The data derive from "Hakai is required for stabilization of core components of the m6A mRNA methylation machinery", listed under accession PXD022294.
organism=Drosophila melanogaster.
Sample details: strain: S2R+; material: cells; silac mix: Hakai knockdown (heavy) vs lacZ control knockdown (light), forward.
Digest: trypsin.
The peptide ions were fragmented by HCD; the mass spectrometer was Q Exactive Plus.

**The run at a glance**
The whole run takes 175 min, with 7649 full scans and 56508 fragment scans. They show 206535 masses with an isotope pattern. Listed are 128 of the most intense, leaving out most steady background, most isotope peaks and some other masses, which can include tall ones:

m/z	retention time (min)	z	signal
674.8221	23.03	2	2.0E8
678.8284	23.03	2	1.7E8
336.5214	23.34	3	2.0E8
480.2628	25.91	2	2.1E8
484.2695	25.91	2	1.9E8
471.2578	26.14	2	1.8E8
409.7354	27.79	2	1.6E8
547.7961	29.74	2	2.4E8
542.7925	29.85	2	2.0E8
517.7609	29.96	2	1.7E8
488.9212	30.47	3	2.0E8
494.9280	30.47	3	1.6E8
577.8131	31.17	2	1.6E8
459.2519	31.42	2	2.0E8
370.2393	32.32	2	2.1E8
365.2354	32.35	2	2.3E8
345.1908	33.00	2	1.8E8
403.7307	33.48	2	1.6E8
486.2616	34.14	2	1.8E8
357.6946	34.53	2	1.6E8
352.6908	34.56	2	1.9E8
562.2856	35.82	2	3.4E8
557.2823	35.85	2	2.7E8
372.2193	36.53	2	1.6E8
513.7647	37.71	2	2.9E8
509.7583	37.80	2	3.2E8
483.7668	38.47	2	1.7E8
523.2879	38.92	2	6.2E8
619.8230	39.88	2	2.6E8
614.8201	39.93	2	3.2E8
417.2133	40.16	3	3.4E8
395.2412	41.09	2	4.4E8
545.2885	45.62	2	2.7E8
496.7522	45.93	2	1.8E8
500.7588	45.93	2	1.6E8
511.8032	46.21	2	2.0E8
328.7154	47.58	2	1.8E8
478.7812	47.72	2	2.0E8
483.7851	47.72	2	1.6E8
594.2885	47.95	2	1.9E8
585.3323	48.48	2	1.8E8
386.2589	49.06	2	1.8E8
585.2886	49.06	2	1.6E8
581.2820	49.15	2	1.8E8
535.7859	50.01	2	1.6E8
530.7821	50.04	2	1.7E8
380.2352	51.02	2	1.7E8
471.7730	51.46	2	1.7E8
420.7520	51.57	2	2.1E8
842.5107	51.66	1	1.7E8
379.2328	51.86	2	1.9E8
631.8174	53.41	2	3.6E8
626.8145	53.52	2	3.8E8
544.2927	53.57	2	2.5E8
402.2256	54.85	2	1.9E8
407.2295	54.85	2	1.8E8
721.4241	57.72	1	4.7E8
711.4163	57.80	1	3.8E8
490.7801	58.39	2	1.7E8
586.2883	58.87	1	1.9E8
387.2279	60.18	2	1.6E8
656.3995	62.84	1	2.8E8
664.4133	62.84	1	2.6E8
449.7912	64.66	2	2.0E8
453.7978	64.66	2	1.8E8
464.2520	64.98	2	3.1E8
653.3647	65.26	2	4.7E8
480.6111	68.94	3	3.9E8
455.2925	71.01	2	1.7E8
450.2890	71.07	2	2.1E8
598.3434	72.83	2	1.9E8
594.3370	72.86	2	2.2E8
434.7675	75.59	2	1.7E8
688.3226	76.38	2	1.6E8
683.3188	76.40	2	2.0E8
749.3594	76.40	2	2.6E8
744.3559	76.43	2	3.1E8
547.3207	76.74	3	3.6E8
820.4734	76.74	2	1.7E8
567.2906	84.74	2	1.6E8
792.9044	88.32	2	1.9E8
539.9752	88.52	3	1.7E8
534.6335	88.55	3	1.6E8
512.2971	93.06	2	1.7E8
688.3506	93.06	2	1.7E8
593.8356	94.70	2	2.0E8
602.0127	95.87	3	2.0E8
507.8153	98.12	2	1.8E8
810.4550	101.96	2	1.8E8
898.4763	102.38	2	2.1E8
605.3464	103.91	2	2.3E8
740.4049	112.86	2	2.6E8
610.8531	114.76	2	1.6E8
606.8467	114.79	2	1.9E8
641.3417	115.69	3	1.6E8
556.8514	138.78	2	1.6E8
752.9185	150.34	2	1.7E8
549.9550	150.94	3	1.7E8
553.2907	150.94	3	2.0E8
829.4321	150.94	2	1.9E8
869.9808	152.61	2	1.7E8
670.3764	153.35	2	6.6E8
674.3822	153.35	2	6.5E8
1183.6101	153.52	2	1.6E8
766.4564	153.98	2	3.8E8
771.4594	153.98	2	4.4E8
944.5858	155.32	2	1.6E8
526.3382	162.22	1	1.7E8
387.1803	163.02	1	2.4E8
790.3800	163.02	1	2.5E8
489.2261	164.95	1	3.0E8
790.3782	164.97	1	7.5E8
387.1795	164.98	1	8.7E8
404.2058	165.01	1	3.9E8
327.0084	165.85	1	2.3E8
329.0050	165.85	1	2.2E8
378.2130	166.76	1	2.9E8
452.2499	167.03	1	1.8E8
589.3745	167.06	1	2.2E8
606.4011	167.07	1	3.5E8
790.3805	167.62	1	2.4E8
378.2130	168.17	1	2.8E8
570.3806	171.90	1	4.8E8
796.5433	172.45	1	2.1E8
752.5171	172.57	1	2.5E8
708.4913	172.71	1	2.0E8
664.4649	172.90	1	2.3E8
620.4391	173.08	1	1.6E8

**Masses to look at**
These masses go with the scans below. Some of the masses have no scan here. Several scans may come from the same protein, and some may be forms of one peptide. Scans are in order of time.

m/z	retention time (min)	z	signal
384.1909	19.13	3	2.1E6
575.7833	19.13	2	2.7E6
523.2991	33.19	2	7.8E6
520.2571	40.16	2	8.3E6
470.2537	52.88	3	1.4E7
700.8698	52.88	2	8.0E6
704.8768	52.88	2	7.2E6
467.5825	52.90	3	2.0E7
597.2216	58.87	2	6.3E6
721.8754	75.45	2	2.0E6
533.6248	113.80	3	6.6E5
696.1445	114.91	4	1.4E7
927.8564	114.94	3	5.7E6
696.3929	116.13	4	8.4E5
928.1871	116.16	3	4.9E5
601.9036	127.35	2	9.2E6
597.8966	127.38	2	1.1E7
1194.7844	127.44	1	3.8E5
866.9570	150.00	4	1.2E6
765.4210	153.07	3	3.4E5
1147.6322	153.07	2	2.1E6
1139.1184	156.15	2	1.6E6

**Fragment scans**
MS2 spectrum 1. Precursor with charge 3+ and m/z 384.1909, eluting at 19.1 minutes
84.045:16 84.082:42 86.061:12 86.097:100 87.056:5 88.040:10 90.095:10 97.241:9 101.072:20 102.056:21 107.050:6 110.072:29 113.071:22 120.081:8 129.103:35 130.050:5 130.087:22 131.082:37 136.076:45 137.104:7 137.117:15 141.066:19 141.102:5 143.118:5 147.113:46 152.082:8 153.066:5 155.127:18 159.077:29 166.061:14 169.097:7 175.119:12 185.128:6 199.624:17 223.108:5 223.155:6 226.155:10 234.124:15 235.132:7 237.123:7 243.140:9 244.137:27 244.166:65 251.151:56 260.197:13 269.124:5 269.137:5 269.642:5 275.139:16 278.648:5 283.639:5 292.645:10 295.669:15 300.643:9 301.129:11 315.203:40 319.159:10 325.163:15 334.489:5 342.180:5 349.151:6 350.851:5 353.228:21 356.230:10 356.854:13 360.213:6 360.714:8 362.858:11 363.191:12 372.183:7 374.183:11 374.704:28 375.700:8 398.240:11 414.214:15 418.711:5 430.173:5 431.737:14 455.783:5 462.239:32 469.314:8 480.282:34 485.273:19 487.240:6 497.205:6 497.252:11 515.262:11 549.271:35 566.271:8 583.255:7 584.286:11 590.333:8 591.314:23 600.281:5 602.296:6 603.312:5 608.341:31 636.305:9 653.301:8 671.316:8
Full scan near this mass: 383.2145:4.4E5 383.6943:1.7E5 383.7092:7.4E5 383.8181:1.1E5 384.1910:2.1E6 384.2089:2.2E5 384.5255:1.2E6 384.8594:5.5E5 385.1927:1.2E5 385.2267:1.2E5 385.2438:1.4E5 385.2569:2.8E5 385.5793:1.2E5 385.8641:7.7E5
What each peak is: 147.113 is y1 +K, 244.166 is y2 +P, 315.203 is y3 +A, 462.239 is y4 +M[Oxidation], 549.271 is y5 +S, 275.139 is y5(2+), 636.305 is y6 +S, 251.151 is b2 +LH, 414.214 is b3 +Y, 515.262 is b4 +T, 602.296 is b5 +S, 129.103 is y1-H2O, 130.087 is y1-NH3, 226.155 is y2-H2O, 398.240 is y4-CH4SO, 223.108 is y4-NH3(2+), 485.273 is y5-CH4SO, 243.140 is y5-CH4SO(2+), 497.252 is b4-H2O, 584.286 is b5-H2O, 292.645 is b5-H2O(2+), 671.316 is b6-H2O, 223.155 is a2, 362.858 is parent-CH4SO(3+), 84.082 is immonium K-NH3, 86.097 is immonium L/I, 110.072 is immonium H, 136.076 is immonium Y, 363.191 is parent-CH4SO(3+) 13C
Peptide candidates:
  LHYTSSM[Oxidation]APK | 99%

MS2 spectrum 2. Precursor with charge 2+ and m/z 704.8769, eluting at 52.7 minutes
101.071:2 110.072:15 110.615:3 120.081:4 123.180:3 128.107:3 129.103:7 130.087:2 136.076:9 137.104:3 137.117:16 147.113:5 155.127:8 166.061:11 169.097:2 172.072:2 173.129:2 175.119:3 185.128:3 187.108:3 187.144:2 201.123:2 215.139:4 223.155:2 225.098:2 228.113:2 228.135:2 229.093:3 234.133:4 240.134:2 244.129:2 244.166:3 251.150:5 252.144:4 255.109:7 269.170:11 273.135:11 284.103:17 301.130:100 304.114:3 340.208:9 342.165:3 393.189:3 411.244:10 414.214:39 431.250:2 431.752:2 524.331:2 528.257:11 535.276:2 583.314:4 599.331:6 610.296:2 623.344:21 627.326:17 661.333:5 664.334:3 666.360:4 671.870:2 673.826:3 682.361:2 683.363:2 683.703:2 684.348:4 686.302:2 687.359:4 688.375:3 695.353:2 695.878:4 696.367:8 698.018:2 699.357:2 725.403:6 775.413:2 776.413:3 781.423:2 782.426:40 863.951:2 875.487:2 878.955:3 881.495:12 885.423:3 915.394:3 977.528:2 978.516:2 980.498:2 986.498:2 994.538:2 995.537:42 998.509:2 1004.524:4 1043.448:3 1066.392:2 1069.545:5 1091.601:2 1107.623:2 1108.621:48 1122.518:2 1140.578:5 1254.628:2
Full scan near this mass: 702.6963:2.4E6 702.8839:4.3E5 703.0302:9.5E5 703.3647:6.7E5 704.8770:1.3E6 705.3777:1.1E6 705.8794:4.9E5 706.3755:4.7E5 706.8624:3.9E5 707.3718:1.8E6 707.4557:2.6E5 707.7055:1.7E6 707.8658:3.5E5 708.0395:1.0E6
What each peak is: 155.127 is y1 +K[Label:13C(6)15N(2)], 269.170 is y2 +N, 340.208 is y3 +A, 411.244 is y4 +A, 524.331 is y5 +I, 725.403 is y8 +GGS, 782.426 is y9 +G, 881.495 is y10 +V, 995.537 is y11 +N, 1108.621 is y12 +I, 623.344 is y13(2+) +H, 301.130 is b2 +YH, 414.214 is b3 +I, 528.257 is b4 +N, 627.326 is b5 +V, 684.348 is b6 +G, 885.423 is b9 +GGS, 998.509 is b10 +I, 1069.545 is b11 +A, 535.276 is b11(2+), 1140.578 is b12 +A, 1254.628 is b13 +N, 137.117 is y1-H2O, 252.144 is y2-NH3, 977.528 is y11-H2O, 978.516 is y11-NH3, 1091.601 is y12-NH3, 610.296 is b5-NH3, 980.498 is b10-H2O, 273.135 is a2, 599.331 is a5, 696.367 is parent-NH3(2+), 172.072 is internal-GGG, 173.129 is internal-SI-CO, 185.128 is internal-IA, 201.123 is internal-SI, 223.155 is internal-HI-CO, 228.135 is internal-IN, 251.150 is internal-HI, 110.072 is immonium H, 136.076 is immonium Y
Peptide candidates:
  YHINVGGGSIAANK[Label:13C(6)15N(2)] | 99%

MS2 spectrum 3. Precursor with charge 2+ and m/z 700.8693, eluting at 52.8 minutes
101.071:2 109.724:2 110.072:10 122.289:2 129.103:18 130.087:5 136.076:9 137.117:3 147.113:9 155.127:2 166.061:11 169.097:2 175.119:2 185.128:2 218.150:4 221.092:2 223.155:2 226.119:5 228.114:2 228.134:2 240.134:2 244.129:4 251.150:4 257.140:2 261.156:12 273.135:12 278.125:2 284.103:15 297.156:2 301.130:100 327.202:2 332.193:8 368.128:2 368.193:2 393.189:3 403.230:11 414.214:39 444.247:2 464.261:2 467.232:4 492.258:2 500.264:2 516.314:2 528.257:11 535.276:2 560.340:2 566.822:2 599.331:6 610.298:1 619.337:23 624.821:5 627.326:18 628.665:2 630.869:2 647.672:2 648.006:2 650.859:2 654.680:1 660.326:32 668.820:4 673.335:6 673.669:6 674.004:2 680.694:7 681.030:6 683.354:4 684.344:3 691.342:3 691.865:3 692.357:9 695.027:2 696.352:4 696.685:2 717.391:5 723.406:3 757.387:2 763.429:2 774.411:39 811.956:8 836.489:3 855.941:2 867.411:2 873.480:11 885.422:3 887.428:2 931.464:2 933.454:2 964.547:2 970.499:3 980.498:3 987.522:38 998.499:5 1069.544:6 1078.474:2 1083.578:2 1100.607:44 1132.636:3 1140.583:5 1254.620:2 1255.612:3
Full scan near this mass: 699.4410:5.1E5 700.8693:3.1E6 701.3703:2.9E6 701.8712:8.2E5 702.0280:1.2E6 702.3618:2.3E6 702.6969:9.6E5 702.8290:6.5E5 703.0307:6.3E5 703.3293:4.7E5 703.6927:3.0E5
Relative to scan 2, the neutral mass is about 8.02 Da lighter. Recurring here: that scan's b5, b6, b9, b10, b11, b11(2+), b12 and b13. Moved by the same mass: that scan's y1 to 147.113, y2 to 261.156, y3 to 332.193, y4 to 403.230, y5 to 516.314.
What each peak is: 147.113 is y1 +K, 261.156 is y2 +N, 332.193 is y3 +A, 403.230 is y4 +A, 516.314 is y5 +I, 717.391 is y8 +GGS, 774.411 is y9 +G, 873.480 is y10 +V, 987.522 is y11 +N, 1100.607 is y12 +I, 619.337 is y13(2+) +H, 301.130 is b2 +YH, 414.214 is b3 +I, 528.257 is b4 +N, 627.326 is b5 +V, 684.344 is b6 +G, 885.422 is b9 +GGS, 998.499 is b10 +I, 1069.544 is b11 +A, 535.276 is b11(2+), 1140.583 is b12 +A, 1254.620 is b13 +N, 129.103 is y1-H2O, 130.087 is y1-NH3, 244.129 is y2-NH3, 757.387 is y9-NH3, 970.499 is y11-NH3, 1083.578 is y12-NH3, 610.298 is b5-NH3, 867.411 is b9-H2O, 980.498 is b10-H2O, 273.135 is a2, 500.264 is a4, 599.331 is a5, 691.865 is parent-H2O(2+), 692.357 is parent-NH3(2+), 185.128 is internal-IA, 223.155 is internal-HI-CO, 228.134 is internal-IN, 251.150 is internal-HI, 327.202 is internal-INV, 464.261 is internal-HINV, 110.072 is immonium H, 136.076 is immonium Y
Peptide candidates:
  YHINVGGGSIAANK | 99%

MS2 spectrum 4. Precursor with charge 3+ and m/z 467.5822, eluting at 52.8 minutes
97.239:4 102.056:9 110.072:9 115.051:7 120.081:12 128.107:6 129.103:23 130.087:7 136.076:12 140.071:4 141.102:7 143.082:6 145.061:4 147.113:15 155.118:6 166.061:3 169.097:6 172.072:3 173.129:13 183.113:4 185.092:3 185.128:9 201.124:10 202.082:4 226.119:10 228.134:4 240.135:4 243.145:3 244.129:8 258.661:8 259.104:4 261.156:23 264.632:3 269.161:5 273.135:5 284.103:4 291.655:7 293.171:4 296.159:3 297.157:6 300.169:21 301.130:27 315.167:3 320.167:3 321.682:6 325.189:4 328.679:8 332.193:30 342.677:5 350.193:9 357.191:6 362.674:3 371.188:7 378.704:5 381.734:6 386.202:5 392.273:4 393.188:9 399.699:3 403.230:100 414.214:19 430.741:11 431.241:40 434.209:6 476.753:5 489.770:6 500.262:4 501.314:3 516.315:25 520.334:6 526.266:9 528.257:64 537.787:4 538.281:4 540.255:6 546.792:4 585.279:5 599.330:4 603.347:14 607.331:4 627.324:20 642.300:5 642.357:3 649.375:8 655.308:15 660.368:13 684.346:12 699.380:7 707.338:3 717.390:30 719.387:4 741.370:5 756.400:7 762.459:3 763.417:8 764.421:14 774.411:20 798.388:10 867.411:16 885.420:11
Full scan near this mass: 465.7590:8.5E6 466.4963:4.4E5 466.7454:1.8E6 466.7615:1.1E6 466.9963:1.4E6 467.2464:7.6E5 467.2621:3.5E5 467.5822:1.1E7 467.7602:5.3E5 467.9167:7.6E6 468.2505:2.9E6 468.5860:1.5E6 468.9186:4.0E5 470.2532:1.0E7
Same neutral mass as scan 3, in a different charge state and at about the same time. Recurring here: that scan's b9, y1, y2, y3, y4, y5, y8 and y9.
What each peak is: 147.113 is y1 +K, 261.156 is y2 +N, 332.193 is y3 +A, 403.230 is y4 +A, 516.315 is y5 +I, 258.661 is y5(2+), 603.347 is y6 +S, 660.368 is y7 +G, 717.390 is y8 +G, 774.411 is y9 +G, 301.130 is b2 +YH, 414.214 is b3 +I, 528.257 is b4 +N, 264.632 is b4(2+), 627.324 is b5 +V, 684.346 is b6 +G, 342.677 is b6(2+), 741.370 is b7 +G, 371.188 is b7(2+), 798.388 is b8 +G, 399.699 is b8(2+), 885.420 is b9 +S, 129.103 is y1-H2O, 130.087 is y1-NH3, 243.145 is y2-H2O, 244.129 is y2-NH3, 315.167 is y3-NH3, 386.202 is y4-NH3, 293.171 is y6-H2O(2+), 642.357 is y7-H2O, 321.682 is y7-H2O(2+), 699.380 is y8-H2O, 350.193 is y8-H2O(2+), 756.400 is y9-H2O, 378.704 is y9-H2O(2+), 362.674 is b7-NH3(2+), 867.411 is b9-H2O, 434.209 is b9-H2O(2+), 526.266 is b11-H2O(2+), 273.135 is a2, 500.262 is a4, 599.330 is a5, 115.051 is internal-GG, 143.082 is internal-AA, 145.061 is internal-GS, 172.072 is internal-GGG, 173.129 is internal-SI-CO, 183.113 is internal-SI-H2O, 185.128 is internal-IA, 201.124 is internal-SI, 202.082 is internal-GGS, 228.134 is internal-IN, 259.104 is internal-GGGS, 110.072 is immonium H, 136.076 is immonium Y
Peptide candidates:
  YHINVGGGSIAANK | 99%

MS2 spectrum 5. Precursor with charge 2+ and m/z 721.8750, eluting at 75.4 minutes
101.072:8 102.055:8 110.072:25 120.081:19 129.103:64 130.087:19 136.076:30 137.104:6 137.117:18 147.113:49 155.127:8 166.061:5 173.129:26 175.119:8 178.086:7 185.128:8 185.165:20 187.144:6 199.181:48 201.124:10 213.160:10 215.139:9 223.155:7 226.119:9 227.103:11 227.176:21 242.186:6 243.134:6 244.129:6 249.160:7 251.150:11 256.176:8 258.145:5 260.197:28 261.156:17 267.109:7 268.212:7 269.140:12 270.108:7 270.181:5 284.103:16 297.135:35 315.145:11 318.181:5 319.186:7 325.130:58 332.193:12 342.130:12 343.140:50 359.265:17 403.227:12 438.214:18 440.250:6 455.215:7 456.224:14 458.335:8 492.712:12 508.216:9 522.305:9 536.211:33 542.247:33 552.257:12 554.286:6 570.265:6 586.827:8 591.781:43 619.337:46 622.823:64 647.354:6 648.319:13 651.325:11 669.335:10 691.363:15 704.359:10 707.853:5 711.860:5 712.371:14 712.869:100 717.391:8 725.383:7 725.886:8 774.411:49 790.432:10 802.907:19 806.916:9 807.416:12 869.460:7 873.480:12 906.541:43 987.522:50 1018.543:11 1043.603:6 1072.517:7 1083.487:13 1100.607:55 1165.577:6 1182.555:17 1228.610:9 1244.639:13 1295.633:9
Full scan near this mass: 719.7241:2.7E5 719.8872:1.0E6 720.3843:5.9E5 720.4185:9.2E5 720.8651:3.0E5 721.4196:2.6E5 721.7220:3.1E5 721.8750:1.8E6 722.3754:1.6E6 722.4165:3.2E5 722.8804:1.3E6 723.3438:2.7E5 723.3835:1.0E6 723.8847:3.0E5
Against scan 4, the neutral mass is about 42.01 Da heavier. Shared peaks include that scan's y1, y2, y3, y4, y8 and y9. Moved by the same mass: that scan's b2 to 343.140, b3 to 456.224, b4 to 570.265, b5 to 669.335.
What each peak is: 147.113 is y1 +K, 261.156 is y2 +N, 332.193 is y3 +A, 403.227 is y4 +A, 717.391 is y8, 774.411 is y9 +G, 873.480 is y10 +V, 987.522 is y11 +N, 1100.607 is y12 +I, 619.337 is y13(2+) +H, 343.140 is b2 +[Acetyl]-YH, 456.224 is b3 +I, 570.265 is b4 +N, 669.335 is b5 +V, 129.103 is y1-H2O, 130.087 is y1-NH3, 244.129 is y2-NH3, 325.130 is b2-H2O, 438.214 is b3-H2O, 552.257 is b4-H2O, 651.325 is b5-H2O, 455.215 is b9-H2O(2+), 178.086 is a1, 315.145 is a2, 712.869 is parent-H2O(2+), 173.129 is internal-SI-CO, 185.128 is internal-IA, 201.124 is internal-SI, 223.155 is internal-HI-CO, 251.150 is internal-HI, 258.145 is internal-GSI, 110.072 is immonium H, 136.076 is immonium Y
Peptide candidates:
  [Acetyl]-YHINVGGGSIAANK | 85%

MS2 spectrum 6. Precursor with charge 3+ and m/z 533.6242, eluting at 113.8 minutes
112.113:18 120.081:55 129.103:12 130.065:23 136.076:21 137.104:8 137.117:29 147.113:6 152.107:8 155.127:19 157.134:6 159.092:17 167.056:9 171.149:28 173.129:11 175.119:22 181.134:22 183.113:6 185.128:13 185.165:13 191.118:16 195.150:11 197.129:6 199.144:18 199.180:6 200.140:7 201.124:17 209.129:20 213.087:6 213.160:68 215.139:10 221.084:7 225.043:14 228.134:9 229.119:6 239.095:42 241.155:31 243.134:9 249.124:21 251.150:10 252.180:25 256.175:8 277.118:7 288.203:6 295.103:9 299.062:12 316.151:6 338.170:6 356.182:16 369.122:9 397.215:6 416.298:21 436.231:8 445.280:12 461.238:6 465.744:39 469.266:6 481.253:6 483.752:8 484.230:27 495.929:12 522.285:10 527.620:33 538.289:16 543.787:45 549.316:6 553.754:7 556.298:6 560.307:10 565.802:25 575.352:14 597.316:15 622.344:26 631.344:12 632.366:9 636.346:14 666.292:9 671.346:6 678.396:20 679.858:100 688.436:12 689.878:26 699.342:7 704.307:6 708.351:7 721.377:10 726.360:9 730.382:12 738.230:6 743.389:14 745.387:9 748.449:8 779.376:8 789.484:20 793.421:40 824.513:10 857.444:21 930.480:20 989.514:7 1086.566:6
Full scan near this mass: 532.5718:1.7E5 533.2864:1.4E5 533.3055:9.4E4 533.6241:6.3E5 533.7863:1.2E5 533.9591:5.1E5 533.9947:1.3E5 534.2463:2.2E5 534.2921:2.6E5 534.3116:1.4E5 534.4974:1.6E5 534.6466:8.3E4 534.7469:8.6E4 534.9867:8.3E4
What each peak is: 175.119 is y1 +R, 288.203 is y2 +L, 416.298 is y3 +K, 678.396 is y5 +FD, 793.421 is y6 +D, 397.215 is y6(2+), 930.480 is y7 +H, 465.744 is y7(2+), 522.285 is y8(2+) +I, 565.802 is y9(2+) +S, 622.344 is y10(2+) +L, 679.858 is y11(2+) +D, 730.382 is y12(2+) +T, 241.155 is b2 +[Delta:H(2)C(2)]-LT, 356.182 is b3 +D, 469.266 is b4 +L, 556.298 is b5 +S, 461.238 is b8(2+) +IHD, 200.140 is y3-NH3(2+), 671.346 is y11-NH3(2+), 721.377 is y12-H2O(2+), 338.170 is b3-H2O, 538.289 is b5-H2O, 112.113 is a1, 213.160 is a2, 527.620 is parent-H2O(3+), 173.129 is internal-LS-CO, 183.113 is internal-LS-H2O, 201.124 is internal-LS, 229.119 is internal-DL, 251.150 is internal-IH, 316.151 is internal-DLS, 120.081 is immonium F
Peptide candidates:
  [Delta:H(2)C(2)]-LTDLSIHDFDKLR | 75%

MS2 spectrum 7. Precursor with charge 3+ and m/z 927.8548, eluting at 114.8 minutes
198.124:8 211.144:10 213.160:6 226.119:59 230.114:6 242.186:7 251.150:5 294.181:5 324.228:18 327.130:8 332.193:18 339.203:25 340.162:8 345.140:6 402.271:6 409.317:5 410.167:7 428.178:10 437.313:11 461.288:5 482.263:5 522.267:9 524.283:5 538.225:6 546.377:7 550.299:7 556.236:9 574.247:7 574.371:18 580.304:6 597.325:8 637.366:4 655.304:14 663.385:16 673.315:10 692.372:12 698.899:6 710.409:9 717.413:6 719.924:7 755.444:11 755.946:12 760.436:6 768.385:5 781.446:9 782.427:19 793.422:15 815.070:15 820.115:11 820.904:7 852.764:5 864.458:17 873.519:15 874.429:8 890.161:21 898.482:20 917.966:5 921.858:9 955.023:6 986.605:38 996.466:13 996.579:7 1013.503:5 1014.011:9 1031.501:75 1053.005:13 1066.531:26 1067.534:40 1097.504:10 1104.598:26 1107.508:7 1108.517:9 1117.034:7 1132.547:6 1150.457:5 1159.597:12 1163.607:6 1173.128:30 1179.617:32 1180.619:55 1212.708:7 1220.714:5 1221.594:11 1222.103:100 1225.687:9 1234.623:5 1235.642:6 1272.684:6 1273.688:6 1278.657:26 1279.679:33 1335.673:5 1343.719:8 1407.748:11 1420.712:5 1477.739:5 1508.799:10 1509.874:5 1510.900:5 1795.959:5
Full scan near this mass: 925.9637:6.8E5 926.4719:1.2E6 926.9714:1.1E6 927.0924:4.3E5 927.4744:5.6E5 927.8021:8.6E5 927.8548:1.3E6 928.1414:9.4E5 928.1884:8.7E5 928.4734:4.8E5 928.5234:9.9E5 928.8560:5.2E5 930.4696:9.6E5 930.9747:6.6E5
What each peak is: 332.193 is y3 +GQK, 1031.501 is y10, 1159.597 is y11 +K, 580.304 is y11(2+), 1272.684 is y12 +L, 1343.719 is y13 +A, 1795.959 is y17, 898.482 is y17(2+), 955.023 is y18(2+) +I, 1104.598 is y21(2+) +GEL, 1173.128 is y22(2+) +H, 820.115 is y23(3+) +I, 890.161 is y25(3+) +PI, 211.144 is b2 +IP, 324.228 is b3 +I, 437.313 is b4 +I, 574.371 is b5 +H, 760.436 is b7 +GE, 873.519 is b8 +L, 986.605 is b9 +I, 663.385 is b12(2+) +PNQ, 719.924 is b13(2+) +L, 1509.874 is b14 +A, 755.444 is b14(2+), 1225.687 is b23(2+), 409.317 is a4, 546.377 is a5, 921.858 is parent-H2O(3+), 340.162 is internal-PNQ, 461.288 is internal-PIIH, 524.283 is internal-PNQLA, 637.366 is internal-PNQLAL, 755.946 is b14(2+) 13C, 1273.688 is y12 13C
Peptide candidates:
  IPIIHGELIPNQLALKPTESVADGQK | 99%

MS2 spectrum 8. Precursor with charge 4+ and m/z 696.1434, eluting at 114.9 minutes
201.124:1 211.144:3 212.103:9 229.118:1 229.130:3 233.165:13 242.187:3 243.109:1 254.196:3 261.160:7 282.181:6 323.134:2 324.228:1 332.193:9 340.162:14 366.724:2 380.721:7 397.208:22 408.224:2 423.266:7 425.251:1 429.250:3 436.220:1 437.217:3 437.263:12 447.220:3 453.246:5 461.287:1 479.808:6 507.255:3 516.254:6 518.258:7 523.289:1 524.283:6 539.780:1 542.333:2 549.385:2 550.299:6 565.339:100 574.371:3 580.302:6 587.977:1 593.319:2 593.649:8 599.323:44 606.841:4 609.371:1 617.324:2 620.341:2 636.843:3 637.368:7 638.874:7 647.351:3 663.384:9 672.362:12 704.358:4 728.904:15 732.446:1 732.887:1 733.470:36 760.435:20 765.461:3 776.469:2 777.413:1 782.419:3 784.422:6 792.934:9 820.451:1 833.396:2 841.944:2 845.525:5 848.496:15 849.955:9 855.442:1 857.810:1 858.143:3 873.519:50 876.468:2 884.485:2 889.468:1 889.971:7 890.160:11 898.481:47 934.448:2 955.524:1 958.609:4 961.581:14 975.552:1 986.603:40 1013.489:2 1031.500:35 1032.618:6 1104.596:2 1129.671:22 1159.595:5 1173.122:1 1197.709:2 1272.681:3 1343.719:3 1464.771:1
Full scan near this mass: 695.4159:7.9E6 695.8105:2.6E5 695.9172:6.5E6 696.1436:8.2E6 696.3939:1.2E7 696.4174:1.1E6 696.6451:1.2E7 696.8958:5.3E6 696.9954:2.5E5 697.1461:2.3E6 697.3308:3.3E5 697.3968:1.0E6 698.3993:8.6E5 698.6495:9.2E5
The same neutral mass as scan 7, in a different charge state and at about the same time. Recurring here: scan 7's y11, y11(2+), y12, y13, y17(2+), y21(2+), y22(2+) and y25(3+).
What each peak is: 332.193 is y3 +GQK, 447.220 is y4 +D, 518.258 is y5 +A, 617.324 is y6 +V, 704.358 is y7 +S, 833.396 is y8 +E, 934.448 is y9 +T, 1031.500 is y10 +P, 516.254 is y10(2+), 1159.595 is y11 +K, 580.302 is y11(2+), 1272.681 is y12 +L, 636.843 is y12(2+), 1343.719 is y13 +A, 672.362 is y13(2+), 728.904 is y14(2+) +L, 792.934 is y15(2+) +Q, 849.955 is y16(2+) +N, 898.481 is y17(2+) +P, 599.323 is y17(3+), 1104.596 is y21(2+), 1173.122 is y22(2+) +H, 782.419 is y22(3+), 857.810 is y24(3+) +II, 890.160 is y25(3+) +P, 211.144 is b2 +IP, 324.228 is b3 +I, 574.371 is b5 +IH, 760.435 is b7 +GE, 380.721 is b7(2+), 873.519 is b8 +L, 437.263 is b8(2+), 986.603 is b9 +I, 542.333 is b10(2+) +P, 1197.709 is b11 +N, 663.384 is b12(2+) +Q, 1013.489 is y10-H2O, 784.422 is y15-NH3(2+), 889.468 is y17-H2O(2+), 889.971 is y17-NH3(2+), 845.525 is a8, 958.609 is a9, 212.103 is internal-PN, 242.187 is internal-LK, 243.109 is internal-NQ, 340.162 is internal-PNQ, 437.217 is internal-IHGE, 453.246 is internal-IPNQ, 461.287 is internal-PIIH, 524.283 is internal-PNQLA, 637.368 is internal-PNQLAL, 647.351 is internal-PIIHGE, 858.143 is y24(3+) 13C
Peptide candidates:
  IPIIHGELIPNQLALKPTESVADGQK | 99%

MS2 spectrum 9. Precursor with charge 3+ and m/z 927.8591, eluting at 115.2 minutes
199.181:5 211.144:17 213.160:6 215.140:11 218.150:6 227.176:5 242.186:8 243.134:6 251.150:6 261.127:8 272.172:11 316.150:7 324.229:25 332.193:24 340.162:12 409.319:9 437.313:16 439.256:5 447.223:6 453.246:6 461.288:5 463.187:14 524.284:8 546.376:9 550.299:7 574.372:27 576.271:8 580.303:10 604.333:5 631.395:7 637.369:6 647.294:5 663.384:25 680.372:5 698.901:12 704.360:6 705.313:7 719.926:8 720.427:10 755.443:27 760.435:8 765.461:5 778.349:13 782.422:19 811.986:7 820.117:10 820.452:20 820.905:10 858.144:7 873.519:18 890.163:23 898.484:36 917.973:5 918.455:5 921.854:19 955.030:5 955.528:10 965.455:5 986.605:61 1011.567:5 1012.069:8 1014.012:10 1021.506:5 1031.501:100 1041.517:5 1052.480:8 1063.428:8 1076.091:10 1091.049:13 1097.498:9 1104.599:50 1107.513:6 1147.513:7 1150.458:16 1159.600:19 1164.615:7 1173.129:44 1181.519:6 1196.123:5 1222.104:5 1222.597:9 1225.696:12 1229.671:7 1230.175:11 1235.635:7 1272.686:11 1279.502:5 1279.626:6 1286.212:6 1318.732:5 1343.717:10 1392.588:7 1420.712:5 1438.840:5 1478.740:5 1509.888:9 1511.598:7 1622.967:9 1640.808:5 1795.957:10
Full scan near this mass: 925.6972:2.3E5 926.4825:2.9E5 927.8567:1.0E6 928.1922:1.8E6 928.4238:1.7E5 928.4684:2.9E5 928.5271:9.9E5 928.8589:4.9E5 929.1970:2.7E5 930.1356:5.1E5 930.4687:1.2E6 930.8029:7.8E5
Same neutral mass as scan 8, at another charge and at about the same time. Recurring here: that scan's y11, y11(2+), y12, y13, y17(2+), y21(2+), y22(2+) and y25(3+).
What each peak is: 332.193 is y3 +GQK, 447.223 is y4 +D, 704.360 is y7 +SVA, 1031.501 is y10 +PTE, 1159.600 is y11 +K, 580.303 is y11(2+), 1272.686 is y12 +L, 1343.717 is y13 +A, 1795.957 is y17, 898.484 is y17(2+), 955.030 is y18(2+) +I, 1011.567 is y19(2+) +L, 1076.091 is y20(2+) +E, 1104.599 is y21(2+) +G, 1173.129 is y22(2+) +H, 1229.671 is y23(2+) +I, 820.117 is y23(3+), 1286.212 is y24(2+) +I, 890.163 is y25(3+) +P, 211.144 is b2 +IP, 324.229 is b3 +I, 437.313 is b4 +I, 574.372 is b5 +H, 631.395 is b6 +G, 760.435 is b7 +E, 873.519 is b8 +L, 986.605 is b9 +I, 663.384 is b12(2+) +PNQ, 1438.840 is b13 +L, 719.926 is b13(2+), 1509.888 is b14 +A, 755.443 is b14(2+), 1622.967 is b15 +L, 811.986 is b15(2+), 1225.696 is b23(2+), 1164.615 is y22-NH3(2+), 409.319 is a4, 546.376 is a5, 921.854 is parent-H2O(3+), 199.181 is internal-II-CO, 215.140 is internal-EL-CO, 227.176 is internal-II, 242.186 is internal-LK, 243.134 is internal-EL, 251.150 is internal-IH, 316.150 is internal-ESV, 340.162 is internal-PNQ, 453.246 is internal-IPNQ, 461.288 is internal-PIIH, 524.284 is internal-PNQLA, 637.369 is internal-PNQLAL, 720.427 is b13(2+) 13C, 820.452 is y23(3+) 13C, 955.528 is y18(2+) 13C, 1012.069 is y19(2+) 13C, 1230.175 is y23(2+) 13C
Peptide candidates:
  IPIIHGELIPNQLALKPTESVADGQK | 99%

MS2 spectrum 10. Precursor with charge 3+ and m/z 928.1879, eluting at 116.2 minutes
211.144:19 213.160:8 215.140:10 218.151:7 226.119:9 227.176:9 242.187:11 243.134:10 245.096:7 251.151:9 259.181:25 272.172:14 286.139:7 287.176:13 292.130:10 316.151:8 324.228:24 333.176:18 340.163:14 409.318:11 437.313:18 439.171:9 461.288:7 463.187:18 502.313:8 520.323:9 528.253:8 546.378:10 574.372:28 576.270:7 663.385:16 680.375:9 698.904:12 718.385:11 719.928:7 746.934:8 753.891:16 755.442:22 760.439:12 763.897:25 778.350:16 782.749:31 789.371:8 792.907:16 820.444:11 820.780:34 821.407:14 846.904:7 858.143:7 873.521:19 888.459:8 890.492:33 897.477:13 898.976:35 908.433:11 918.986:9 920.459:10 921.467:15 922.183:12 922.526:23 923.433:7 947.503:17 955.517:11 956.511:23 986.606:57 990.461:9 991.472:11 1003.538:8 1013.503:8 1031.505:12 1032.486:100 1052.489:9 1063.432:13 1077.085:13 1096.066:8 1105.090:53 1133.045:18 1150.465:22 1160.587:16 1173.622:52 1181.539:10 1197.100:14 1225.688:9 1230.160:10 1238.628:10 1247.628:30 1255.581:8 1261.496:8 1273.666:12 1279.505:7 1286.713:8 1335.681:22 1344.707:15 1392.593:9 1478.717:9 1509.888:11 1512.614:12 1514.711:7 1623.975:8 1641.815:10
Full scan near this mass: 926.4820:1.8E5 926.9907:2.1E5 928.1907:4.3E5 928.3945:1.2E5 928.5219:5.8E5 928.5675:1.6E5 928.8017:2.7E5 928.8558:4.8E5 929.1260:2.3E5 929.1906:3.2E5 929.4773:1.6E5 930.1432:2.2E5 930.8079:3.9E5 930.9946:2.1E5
Against scan 9, the neutral mass is about 0.99 Da heavier. The peaks in common include scan 9's b7, b8, b9, b12(2+), b13(2+), b14, b14(2+) and b23(2+). Moved by the same mass: scan 9's y3 to 333.176, y10 to 1032.486, y11 to 1160.587, y12 to 1273.666, y13 to 1344.707.
What each peak is: 333.176 is y3 +GQ[Deamidated]K, 1032.486 is y10, 1160.587 is y11 +K, 1273.666 is y12 +L, 1344.707 is y13 +A, 898.976 is y17(2+), 955.517 is y18(2+) +I, 1105.090 is y21(2+) +GEL, 1173.622 is y22(2+) +H, 1230.160 is y23(2+) +I, 820.444 is y23(3+), 1286.713 is y24(2+) +I, 858.143 is y24(3+), 890.492 is y25(3+) +P, 211.144 is b2 +IP, 324.228 is b3 +I, 437.313 is b4 +I, 574.372 is b5 +H, 760.439 is b7 +GE, 873.521 is b8 +L, 986.606 is b9 +I, 663.385 is b12(2+) +PNQ, 719.928 is b13(2+) +L, 1509.888 is b14 +A, 755.442 is b14(2+), 1225.688 is b23(2+), 316.151 is y3-NH3, 1003.538 is y19-NH3(2+), 746.934 is b14-NH3(2+), 409.318 is a4, 546.378 is a5, 922.183 is parent-H2O(3+), 215.140 is internal-EL-CO, 227.176 is internal-II, 242.187 is internal-LK, 243.134 is internal-EL, 251.151 is internal-IH, 286.139 is internal-VAD, 340.163 is internal-PNQ, 461.288 is internal-PIIH
Peptide candidates:
  IPIIHGELIPNQLALKPTESVADGQ[Deamidated]K | 95%

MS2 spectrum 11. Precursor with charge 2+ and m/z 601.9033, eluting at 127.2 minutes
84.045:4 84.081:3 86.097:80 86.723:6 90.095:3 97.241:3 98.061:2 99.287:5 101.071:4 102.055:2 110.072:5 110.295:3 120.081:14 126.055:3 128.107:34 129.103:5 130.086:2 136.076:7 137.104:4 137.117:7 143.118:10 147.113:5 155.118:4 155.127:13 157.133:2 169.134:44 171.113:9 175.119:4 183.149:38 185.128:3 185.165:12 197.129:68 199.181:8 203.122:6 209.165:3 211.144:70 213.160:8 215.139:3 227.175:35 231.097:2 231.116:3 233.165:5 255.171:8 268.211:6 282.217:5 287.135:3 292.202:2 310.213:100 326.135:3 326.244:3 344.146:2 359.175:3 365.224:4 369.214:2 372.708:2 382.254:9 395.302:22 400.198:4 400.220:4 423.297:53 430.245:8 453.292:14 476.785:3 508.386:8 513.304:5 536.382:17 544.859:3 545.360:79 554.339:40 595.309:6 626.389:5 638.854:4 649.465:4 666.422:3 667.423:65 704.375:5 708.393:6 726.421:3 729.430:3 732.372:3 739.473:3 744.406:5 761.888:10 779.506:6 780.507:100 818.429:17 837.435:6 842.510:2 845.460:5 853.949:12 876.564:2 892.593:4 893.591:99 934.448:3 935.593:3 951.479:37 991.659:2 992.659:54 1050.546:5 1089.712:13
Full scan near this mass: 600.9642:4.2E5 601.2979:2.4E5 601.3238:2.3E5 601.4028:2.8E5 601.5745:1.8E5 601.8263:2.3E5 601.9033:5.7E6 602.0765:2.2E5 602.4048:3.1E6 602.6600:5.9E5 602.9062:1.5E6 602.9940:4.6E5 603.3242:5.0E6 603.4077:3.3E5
What each peak is: 155.127 is y1 +K[Label:13C(6)15N(2)], 268.211 is y2 +L, 382.254 is y3 +N, 453.292 is y4 +A, 554.339 is y5 +T, 667.423 is y6 +I, 780.507 is y7 +L, 893.591 is y8 +I, 992.659 is y9 +V, 1089.712 is y10 +P, 545.360 is y10(2+), 211.144 is b2 +LP, 310.213 is b3 +V, 423.297 is b4 +I, 536.382 is b5 +L, 649.465 is b6 +I, 935.593 is b9 +TAN, 137.117 is y1-H2O, 365.224 is y3-NH3, 876.564 is y8-NH3, 292.202 is b3-H2O, 183.149 is a2, 282.217 is a3, 395.302 is a4, 508.386 is a5, 169.134 is internal-PV-CO, 185.165 is internal-VI-CO, 197.129 is internal-PV, 199.181 is internal-IL-CO, 213.160 is internal-VI, 215.139 is internal-IT, 227.175 is internal-IL, 287.135 is internal-TAN, 326.244 is internal-VIL, 400.220 is internal-ITAN, 86.097 is immonium L/I
Peptide candidates:
  LPVILITANLK[Label:13C(6)15N(2)] | 99%

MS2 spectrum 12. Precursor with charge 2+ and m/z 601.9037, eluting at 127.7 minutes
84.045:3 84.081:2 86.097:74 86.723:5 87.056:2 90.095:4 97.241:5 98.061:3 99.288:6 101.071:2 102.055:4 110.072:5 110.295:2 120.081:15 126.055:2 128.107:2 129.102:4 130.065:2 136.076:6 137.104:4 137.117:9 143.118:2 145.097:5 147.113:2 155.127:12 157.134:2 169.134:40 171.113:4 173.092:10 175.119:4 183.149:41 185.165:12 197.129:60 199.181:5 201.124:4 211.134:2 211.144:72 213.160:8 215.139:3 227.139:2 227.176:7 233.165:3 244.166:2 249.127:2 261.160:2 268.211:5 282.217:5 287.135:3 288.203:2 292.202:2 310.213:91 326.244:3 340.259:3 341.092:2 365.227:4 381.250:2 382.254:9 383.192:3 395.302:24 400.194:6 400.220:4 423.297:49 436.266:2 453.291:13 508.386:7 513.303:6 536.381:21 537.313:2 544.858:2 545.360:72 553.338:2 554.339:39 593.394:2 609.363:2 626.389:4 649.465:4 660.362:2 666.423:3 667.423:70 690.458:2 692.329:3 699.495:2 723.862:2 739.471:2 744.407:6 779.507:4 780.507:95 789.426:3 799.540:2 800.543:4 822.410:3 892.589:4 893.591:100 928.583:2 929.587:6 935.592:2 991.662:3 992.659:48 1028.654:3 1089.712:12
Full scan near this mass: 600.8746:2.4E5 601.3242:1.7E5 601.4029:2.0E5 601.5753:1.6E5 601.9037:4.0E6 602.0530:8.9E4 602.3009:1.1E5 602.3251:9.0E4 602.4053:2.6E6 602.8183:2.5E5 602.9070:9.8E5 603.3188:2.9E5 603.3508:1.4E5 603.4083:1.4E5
The same precursor as scan 11 and at about the same time. Shared peaks include scan 11's y4, y5, y6, y7, y8, y9, y10 and y10(2+).
What each peak is: 155.127 is y1 +K[Label:13C(6)15N(2)], 268.211 is y2 +L, 382.254 is y3 +N, 453.291 is y4 +A, 554.339 is y5 +T, 667.423 is y6 +I, 780.507 is y7 +L, 893.591 is y8 +I, 992.659 is y9 +V, 1089.712 is y10 +P, 545.360 is y10(2+), 211.144 is b2 +LP, 310.213 is b3 +V, 423.297 is b4 +I, 536.381 is b5 +L, 649.465 is b6 +I, 935.592 is b9 +TAN, 137.117 is y1-H2O, 365.227 is y3-NH3, 436.266 is y4-NH3, 537.313 is y5-NH3, 292.202 is b3-H2O, 183.149 is a2, 282.217 is a3, 395.302 is a4, 508.386 is a5, 593.394 is parent-NH3(2+), 145.097 is internal-TA-CO, 169.134 is internal-PV-CO, 173.092 is internal-TA, 185.165 is internal-VI-CO, 197.129 is internal-PV, 199.181 is internal-IL-CO, 213.160 is internal-VI, 215.139 is internal-IT, 227.176 is internal-IL, 287.135 is internal-TAN, 326.244 is internal-VIL, 340.259 is internal-ILI, 400.220 is internal-ITAN, 86.097 is immonium L/I, 87.056 is immonium N
Peptide candidates:
  LPVILITANLK[Label:13C(6)15N(2)] | 99%

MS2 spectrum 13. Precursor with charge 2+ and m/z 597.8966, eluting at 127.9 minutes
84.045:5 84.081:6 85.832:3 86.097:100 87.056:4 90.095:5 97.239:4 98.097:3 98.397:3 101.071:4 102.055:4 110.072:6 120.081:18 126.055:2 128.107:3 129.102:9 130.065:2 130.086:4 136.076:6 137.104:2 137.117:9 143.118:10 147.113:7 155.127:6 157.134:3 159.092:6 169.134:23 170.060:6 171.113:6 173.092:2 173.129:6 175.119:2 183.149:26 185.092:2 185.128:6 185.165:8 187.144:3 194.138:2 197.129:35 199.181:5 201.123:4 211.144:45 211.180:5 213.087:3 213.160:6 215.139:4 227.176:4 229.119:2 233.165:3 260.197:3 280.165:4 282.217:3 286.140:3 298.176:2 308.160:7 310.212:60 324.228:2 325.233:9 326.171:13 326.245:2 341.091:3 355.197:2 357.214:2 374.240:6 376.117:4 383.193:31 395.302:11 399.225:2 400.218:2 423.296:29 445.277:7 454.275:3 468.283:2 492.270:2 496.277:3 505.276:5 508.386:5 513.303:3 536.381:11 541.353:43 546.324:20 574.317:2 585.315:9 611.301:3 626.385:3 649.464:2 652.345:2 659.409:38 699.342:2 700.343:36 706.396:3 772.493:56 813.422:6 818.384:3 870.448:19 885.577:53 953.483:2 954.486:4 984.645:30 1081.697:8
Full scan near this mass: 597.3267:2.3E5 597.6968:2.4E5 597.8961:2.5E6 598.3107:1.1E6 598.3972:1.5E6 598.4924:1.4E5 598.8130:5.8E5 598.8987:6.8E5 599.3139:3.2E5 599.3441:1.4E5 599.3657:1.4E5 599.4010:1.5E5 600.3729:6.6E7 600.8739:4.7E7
Compared with scan 11, this peptide measures about 8.01 Da lighter. Recurring here: that scan's b2, b3, b4, b5 and b6. Shifted by that mass: that scan's y1 to 147.113, y2 to 260.197, y3 to 374.240, y4 to 445.277, y5 to 546.324.
What each peak is: 147.113 is y1 +K, 260.197 is y2 +L, 374.240 is y3 +N, 445.277 is y4 +A, 546.324 is y5 +T, 659.409 is y6 +I, 772.493 is y7 +L, 885.577 is y8 +I, 984.645 is y9 +V, 1081.697 is y10 +P, 541.353 is y10(2+), 211.144 is b2 +LP, 310.212 is b3 +V, 423.296 is b4 +I, 536.381 is b5 +L, 649.464 is b6 +I, 129.102 is y1-H2O, 130.086 is y1-NH3, 357.214 is y3-NH3, 183.149 is a2, 282.217 is a3, 395.302 is a4, 508.386 is a5, 169.134 is internal-PV-CO, 173.092 is internal-TA, 185.165 is internal-VI-CO, 187.144 is internal-IT-CO, 197.129 is internal-PV, 199.181 is internal-IL-CO, 213.160 is internal-VI, 215.139 is internal-IT, 227.176 is internal-IL, 326.245 is internal-VIL, 400.218 is internal-ITAN, 84.081 is immonium K-NH3, 86.097 is immonium L/I, 87.056 is immonium N
Peptide candidates:
  LPVILITANLK | 99%

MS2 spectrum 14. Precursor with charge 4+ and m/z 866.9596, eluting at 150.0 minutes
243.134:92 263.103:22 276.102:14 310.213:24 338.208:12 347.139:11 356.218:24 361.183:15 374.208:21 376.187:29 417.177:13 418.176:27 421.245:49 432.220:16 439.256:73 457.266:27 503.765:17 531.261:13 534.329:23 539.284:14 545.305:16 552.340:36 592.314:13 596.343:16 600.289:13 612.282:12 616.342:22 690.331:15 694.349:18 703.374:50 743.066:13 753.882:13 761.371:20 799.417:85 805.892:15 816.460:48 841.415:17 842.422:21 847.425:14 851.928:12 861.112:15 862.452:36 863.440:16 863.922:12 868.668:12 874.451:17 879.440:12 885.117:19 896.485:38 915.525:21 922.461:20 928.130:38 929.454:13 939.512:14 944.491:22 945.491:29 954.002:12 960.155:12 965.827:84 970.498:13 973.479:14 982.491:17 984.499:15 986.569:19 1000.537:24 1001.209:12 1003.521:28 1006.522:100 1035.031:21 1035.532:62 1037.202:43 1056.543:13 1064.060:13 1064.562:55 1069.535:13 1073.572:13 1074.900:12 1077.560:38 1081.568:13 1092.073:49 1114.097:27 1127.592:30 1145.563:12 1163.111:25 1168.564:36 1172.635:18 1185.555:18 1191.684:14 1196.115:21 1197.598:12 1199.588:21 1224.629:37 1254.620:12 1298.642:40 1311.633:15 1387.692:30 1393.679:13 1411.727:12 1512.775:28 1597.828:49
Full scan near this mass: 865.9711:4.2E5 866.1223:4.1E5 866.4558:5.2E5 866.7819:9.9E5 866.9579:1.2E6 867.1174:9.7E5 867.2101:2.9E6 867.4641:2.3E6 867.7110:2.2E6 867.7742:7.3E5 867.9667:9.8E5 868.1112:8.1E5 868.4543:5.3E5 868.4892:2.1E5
What each peak is: 1006.522 is y8, 503.765 is y8(2+), 1077.560 is y9 +A, 539.284 is y9(2+), 1224.629 is y10 +F, 1387.692 is y11 +Y, 694.349 is y11(2+), 1597.828 is y13 +PI, 799.417 is y13(2+), 885.117 is y23(3+), 928.130 is y24(3+) +E, 965.827 is y25(3+) +L, 1003.521 is y26(3+) +I, 1037.202 is y27(3+) +T, 1074.900 is y28(3+) +I, 243.134 is b2 +EL, 356.218 is b3 +I, 457.266 is b4 +T, 1254.620 is y22-NH3(2+), 338.208 is b3-H2O, 439.256 is b4-H2O, 552.340 is b5-H2O, 862.452 is parent-H2O(4+), 310.213 is internal-VPI, 374.208 is internal-PIY, 592.314 is internal-PIYFA
Peptide candidates:
  ELITILEQSM[Oxidation]LTHTAAVPIYFAPYNKDLEK | 90%

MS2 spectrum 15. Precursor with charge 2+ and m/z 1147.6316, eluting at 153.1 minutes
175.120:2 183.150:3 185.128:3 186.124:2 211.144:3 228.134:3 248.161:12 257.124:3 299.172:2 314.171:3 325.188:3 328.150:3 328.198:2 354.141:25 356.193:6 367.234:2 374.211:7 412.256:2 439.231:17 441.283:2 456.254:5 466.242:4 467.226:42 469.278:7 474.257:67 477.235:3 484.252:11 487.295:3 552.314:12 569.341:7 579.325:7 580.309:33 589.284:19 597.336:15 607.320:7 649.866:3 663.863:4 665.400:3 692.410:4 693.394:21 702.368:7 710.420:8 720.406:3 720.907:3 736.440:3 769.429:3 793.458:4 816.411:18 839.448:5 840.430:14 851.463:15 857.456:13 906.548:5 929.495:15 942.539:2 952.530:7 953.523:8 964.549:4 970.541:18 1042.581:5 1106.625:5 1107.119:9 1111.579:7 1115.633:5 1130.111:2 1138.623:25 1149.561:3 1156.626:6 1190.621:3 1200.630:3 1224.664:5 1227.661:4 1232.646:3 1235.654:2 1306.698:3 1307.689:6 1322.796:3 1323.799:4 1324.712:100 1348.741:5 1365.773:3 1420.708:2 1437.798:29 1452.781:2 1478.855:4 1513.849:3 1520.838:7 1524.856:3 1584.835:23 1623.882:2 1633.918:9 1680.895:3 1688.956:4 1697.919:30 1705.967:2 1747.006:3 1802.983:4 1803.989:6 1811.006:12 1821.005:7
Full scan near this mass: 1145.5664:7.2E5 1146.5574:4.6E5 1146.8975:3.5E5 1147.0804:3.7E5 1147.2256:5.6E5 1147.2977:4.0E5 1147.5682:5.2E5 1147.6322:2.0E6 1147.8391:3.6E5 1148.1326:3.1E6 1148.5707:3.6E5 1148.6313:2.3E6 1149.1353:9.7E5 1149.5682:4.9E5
What each peak is: 248.161 is y2 +TK, 474.257 is y4 +PE, 589.284 is y5 +D, 702.368 is y6 +L, 816.411 is y7 +N, 929.495 is y8 +L, 1042.581 is y9 +I, 1156.626 is y10 +N, 1227.661 is y11 +A, 1324.712 is y12 +P, 1437.798 is y13 +L, 1584.835 is y14 +M[Oxidation], 1697.919 is y15 +L, 1811.006 is y16 +I, 257.124 is b3 +QGA, 484.252 is b6 +GGL, 597.336 is b7 +I, 710.420 is b8 +L, 857.456 is b9 +M[Oxidation], 970.541 is b10 +L, 1138.623 is b12 +PA, 1478.855 is b15 +NIL, 1705.967 is b17 +NL, 1821.005 is b18 +D, 1306.698 is y12-H2O, 1307.689 is y12-NH3, 1520.838 is y14-CH4SO, 1633.918 is y15-CH4SO, 1680.895 is y15-NH3, 1747.006 is y16-CH4SO, 354.141 is b5-NH3, 466.242 is b6-H2O, 467.226 is b6-NH3, 579.325 is b7-H2O, 580.309 is b7-NH3, 692.410 is b8-H2O, 693.394 is b8-NH3, 793.458 is b9-CH4SO, 839.448 is b9-H2O, 840.430 is b9-NH3, 906.548 is b10-CH4SO, 952.530 is b10-H2O, 953.523 is b10-NH3, 1235.654 is b13-NH3, 1348.741 is b14-NH3, 1688.956 is b17-NH3, 1802.983 is b18-H2O, 456.254 is a6, 569.341 is a7, 1115.633 is parent-CH4SO(2+), 183.150 is internal-LP-CO, 211.144 is internal-LP, 228.134 is internal-NI, 299.172 is internal-ANI, 328.150 is internal-PET, 374.211 is internal-ILM[Oxidation], 412.256 is internal-ANIL, 487.295 is internal-LILM[Oxidation], 1803.989 is b18-H2O 13C
Peptide candidates:
  QGAGGLILM[Oxidation]LPANILNLDPETK | 99%

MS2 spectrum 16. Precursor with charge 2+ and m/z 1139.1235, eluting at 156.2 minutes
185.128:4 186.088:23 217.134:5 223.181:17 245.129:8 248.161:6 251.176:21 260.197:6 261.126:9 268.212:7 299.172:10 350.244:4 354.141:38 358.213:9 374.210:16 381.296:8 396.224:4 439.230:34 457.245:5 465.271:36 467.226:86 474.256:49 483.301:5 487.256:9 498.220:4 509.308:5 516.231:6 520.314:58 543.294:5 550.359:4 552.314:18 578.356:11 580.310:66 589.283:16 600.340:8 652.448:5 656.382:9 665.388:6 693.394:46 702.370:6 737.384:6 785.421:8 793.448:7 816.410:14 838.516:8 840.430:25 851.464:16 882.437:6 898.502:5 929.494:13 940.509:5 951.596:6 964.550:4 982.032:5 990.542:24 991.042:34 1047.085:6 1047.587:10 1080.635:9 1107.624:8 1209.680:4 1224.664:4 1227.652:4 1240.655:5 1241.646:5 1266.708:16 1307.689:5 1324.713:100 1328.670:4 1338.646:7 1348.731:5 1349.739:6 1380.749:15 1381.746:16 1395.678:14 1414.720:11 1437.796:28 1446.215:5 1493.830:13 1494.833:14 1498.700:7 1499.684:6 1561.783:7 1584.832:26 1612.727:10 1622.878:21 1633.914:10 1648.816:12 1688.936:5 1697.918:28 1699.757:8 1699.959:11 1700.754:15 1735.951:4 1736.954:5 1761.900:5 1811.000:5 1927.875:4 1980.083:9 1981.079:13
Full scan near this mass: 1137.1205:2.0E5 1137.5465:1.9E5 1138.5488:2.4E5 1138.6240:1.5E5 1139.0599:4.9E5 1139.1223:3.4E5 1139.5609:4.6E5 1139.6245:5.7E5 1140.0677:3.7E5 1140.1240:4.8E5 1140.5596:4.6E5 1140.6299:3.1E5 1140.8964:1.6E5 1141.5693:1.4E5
Relative to scan 15, the neutral mass is about 17.02 Da lighter. Shared peaks include scan 15's y7, y8, y11, y12, y13, y14, y15 and y16. Shifted by that mass: that scan's b6 to 467.226, b7 to 580.310, b8 to 693.394, b9 to 840.430, b17 to 1688.936.
What each peak is: 248.161 is y2 +TK, 474.256 is y4 +PE, 589.283 is y5 +D, 702.370 is y6 +L, 816.410 is y7 +N, 929.494 is y8 +L, 1227.652 is y11 +ANI, 1324.713 is y12 +P, 1437.796 is y13 +L, 1584.832 is y14 +M[Oxidation], 1697.918 is y15 +L, 1811.000 is y16 +I, 354.141 is b5, 467.226 is b6 +L, 580.310 is b7 +I, 693.394 is b8 +L, 840.430 is b9 +M[Oxidation], 1348.731 is b14, 1688.936 is b17 +LNL, 1307.689 is y12-NH3, 1633.914 is y15-CH4SO, 439.230 is a6, 552.314 is a7, 186.088 is internal-AN, 261.126 is internal-LM[Oxidation], 299.172 is internal-ANI, 374.210 is internal-ILM[Oxidation], 396.224 is internal-LPAN, 509.308 is internal-PANIL, 1349.739 is b14 13C
Peptide candidates:
  [Gln->pyro-Glu]-QGAGGLILM[Oxidation]LPANILNLDPETK | 90%

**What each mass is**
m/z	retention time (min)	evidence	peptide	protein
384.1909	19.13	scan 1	LHYTSSM[Oxidation]APK	Nicalin (Q9VKZ7)
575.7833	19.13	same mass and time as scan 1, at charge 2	LHYTSSM[Oxidation]APK	Nicalin (Q9VKZ7)
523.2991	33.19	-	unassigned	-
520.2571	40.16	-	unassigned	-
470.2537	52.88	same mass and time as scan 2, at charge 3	YHINVGGGSIAANK[Label:13C(6)15N(2)]	Nicalin (Q9VKZ7)
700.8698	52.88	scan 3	YHINVGGGSIAANK	Nicalin (Q9VKZ7)
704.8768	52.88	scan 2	YHINVGGGSIAANK[Label:13C(6)15N(2)]	Nicalin (Q9VKZ7)
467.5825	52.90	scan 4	YHINVGGGSIAANK	Nicalin (Q9VKZ7)
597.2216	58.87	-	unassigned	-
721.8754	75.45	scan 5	[Acetyl]-YHINVGGGSIAANK	Nicalin (Q9VKZ7)
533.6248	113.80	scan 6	[Delta:H(2)C(2)]-LTDLSIHDFDKLR (uncertain)	Nicalin (Q9VKZ7), if the peptide is right
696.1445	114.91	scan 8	IPIIHGELIPNQLALKPTESVADGQK	Nicalin (Q9VKZ7)
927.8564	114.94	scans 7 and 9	IPIIHGELIPNQLALKPTESVADGQK	Nicalin (Q9VKZ7)
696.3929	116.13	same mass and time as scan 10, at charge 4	IPIIHGELIPNQLALKPTESVADGQ[Deamidated]K	Nicalin (Q9VKZ7)
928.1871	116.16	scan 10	IPIIHGELIPNQLALKPTESVADGQ[Deamidated]K	Nicalin (Q9VKZ7)
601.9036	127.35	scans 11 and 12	LPVILITANLK[Label:13C(6)15N(2)]	Nicalin (Q9VKZ7)
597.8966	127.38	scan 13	LPVILITANLK	Nicalin (Q9VKZ7)
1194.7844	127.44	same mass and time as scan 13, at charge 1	LPVILITANLK	Nicalin (Q9VKZ7)
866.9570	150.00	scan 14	ELITILEQSM[Oxidation]LTHTAAVPIYFAPYNKDLEK	Nicalin (Q9VKZ7)
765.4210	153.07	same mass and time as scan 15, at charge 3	QGAGGLILM[Oxidation]LPANILNLDPETK	Nicalin (Q9VKZ7)
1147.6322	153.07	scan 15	QGAGGLILM[Oxidation]LPANILNLDPETK	Nicalin (Q9VKZ7)
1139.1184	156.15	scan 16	[Gln->pyro-Glu]-QGAGGLILM[Oxidation]LPANILNLDPETK	Nicalin (Q9VKZ7)

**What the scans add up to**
- Scans 1, 2, 3, 4, 5, 7, 8, 9, 10, 11, 12, 13, 14, 15 and 16: 6 peptides of Nicalin (Q9VKZ7_DROME, Q9VKZ7). These scans cover residues 94-145, 177-190, 194-230 and 257-266 of its 561 residues. Scan 6 may belong here too.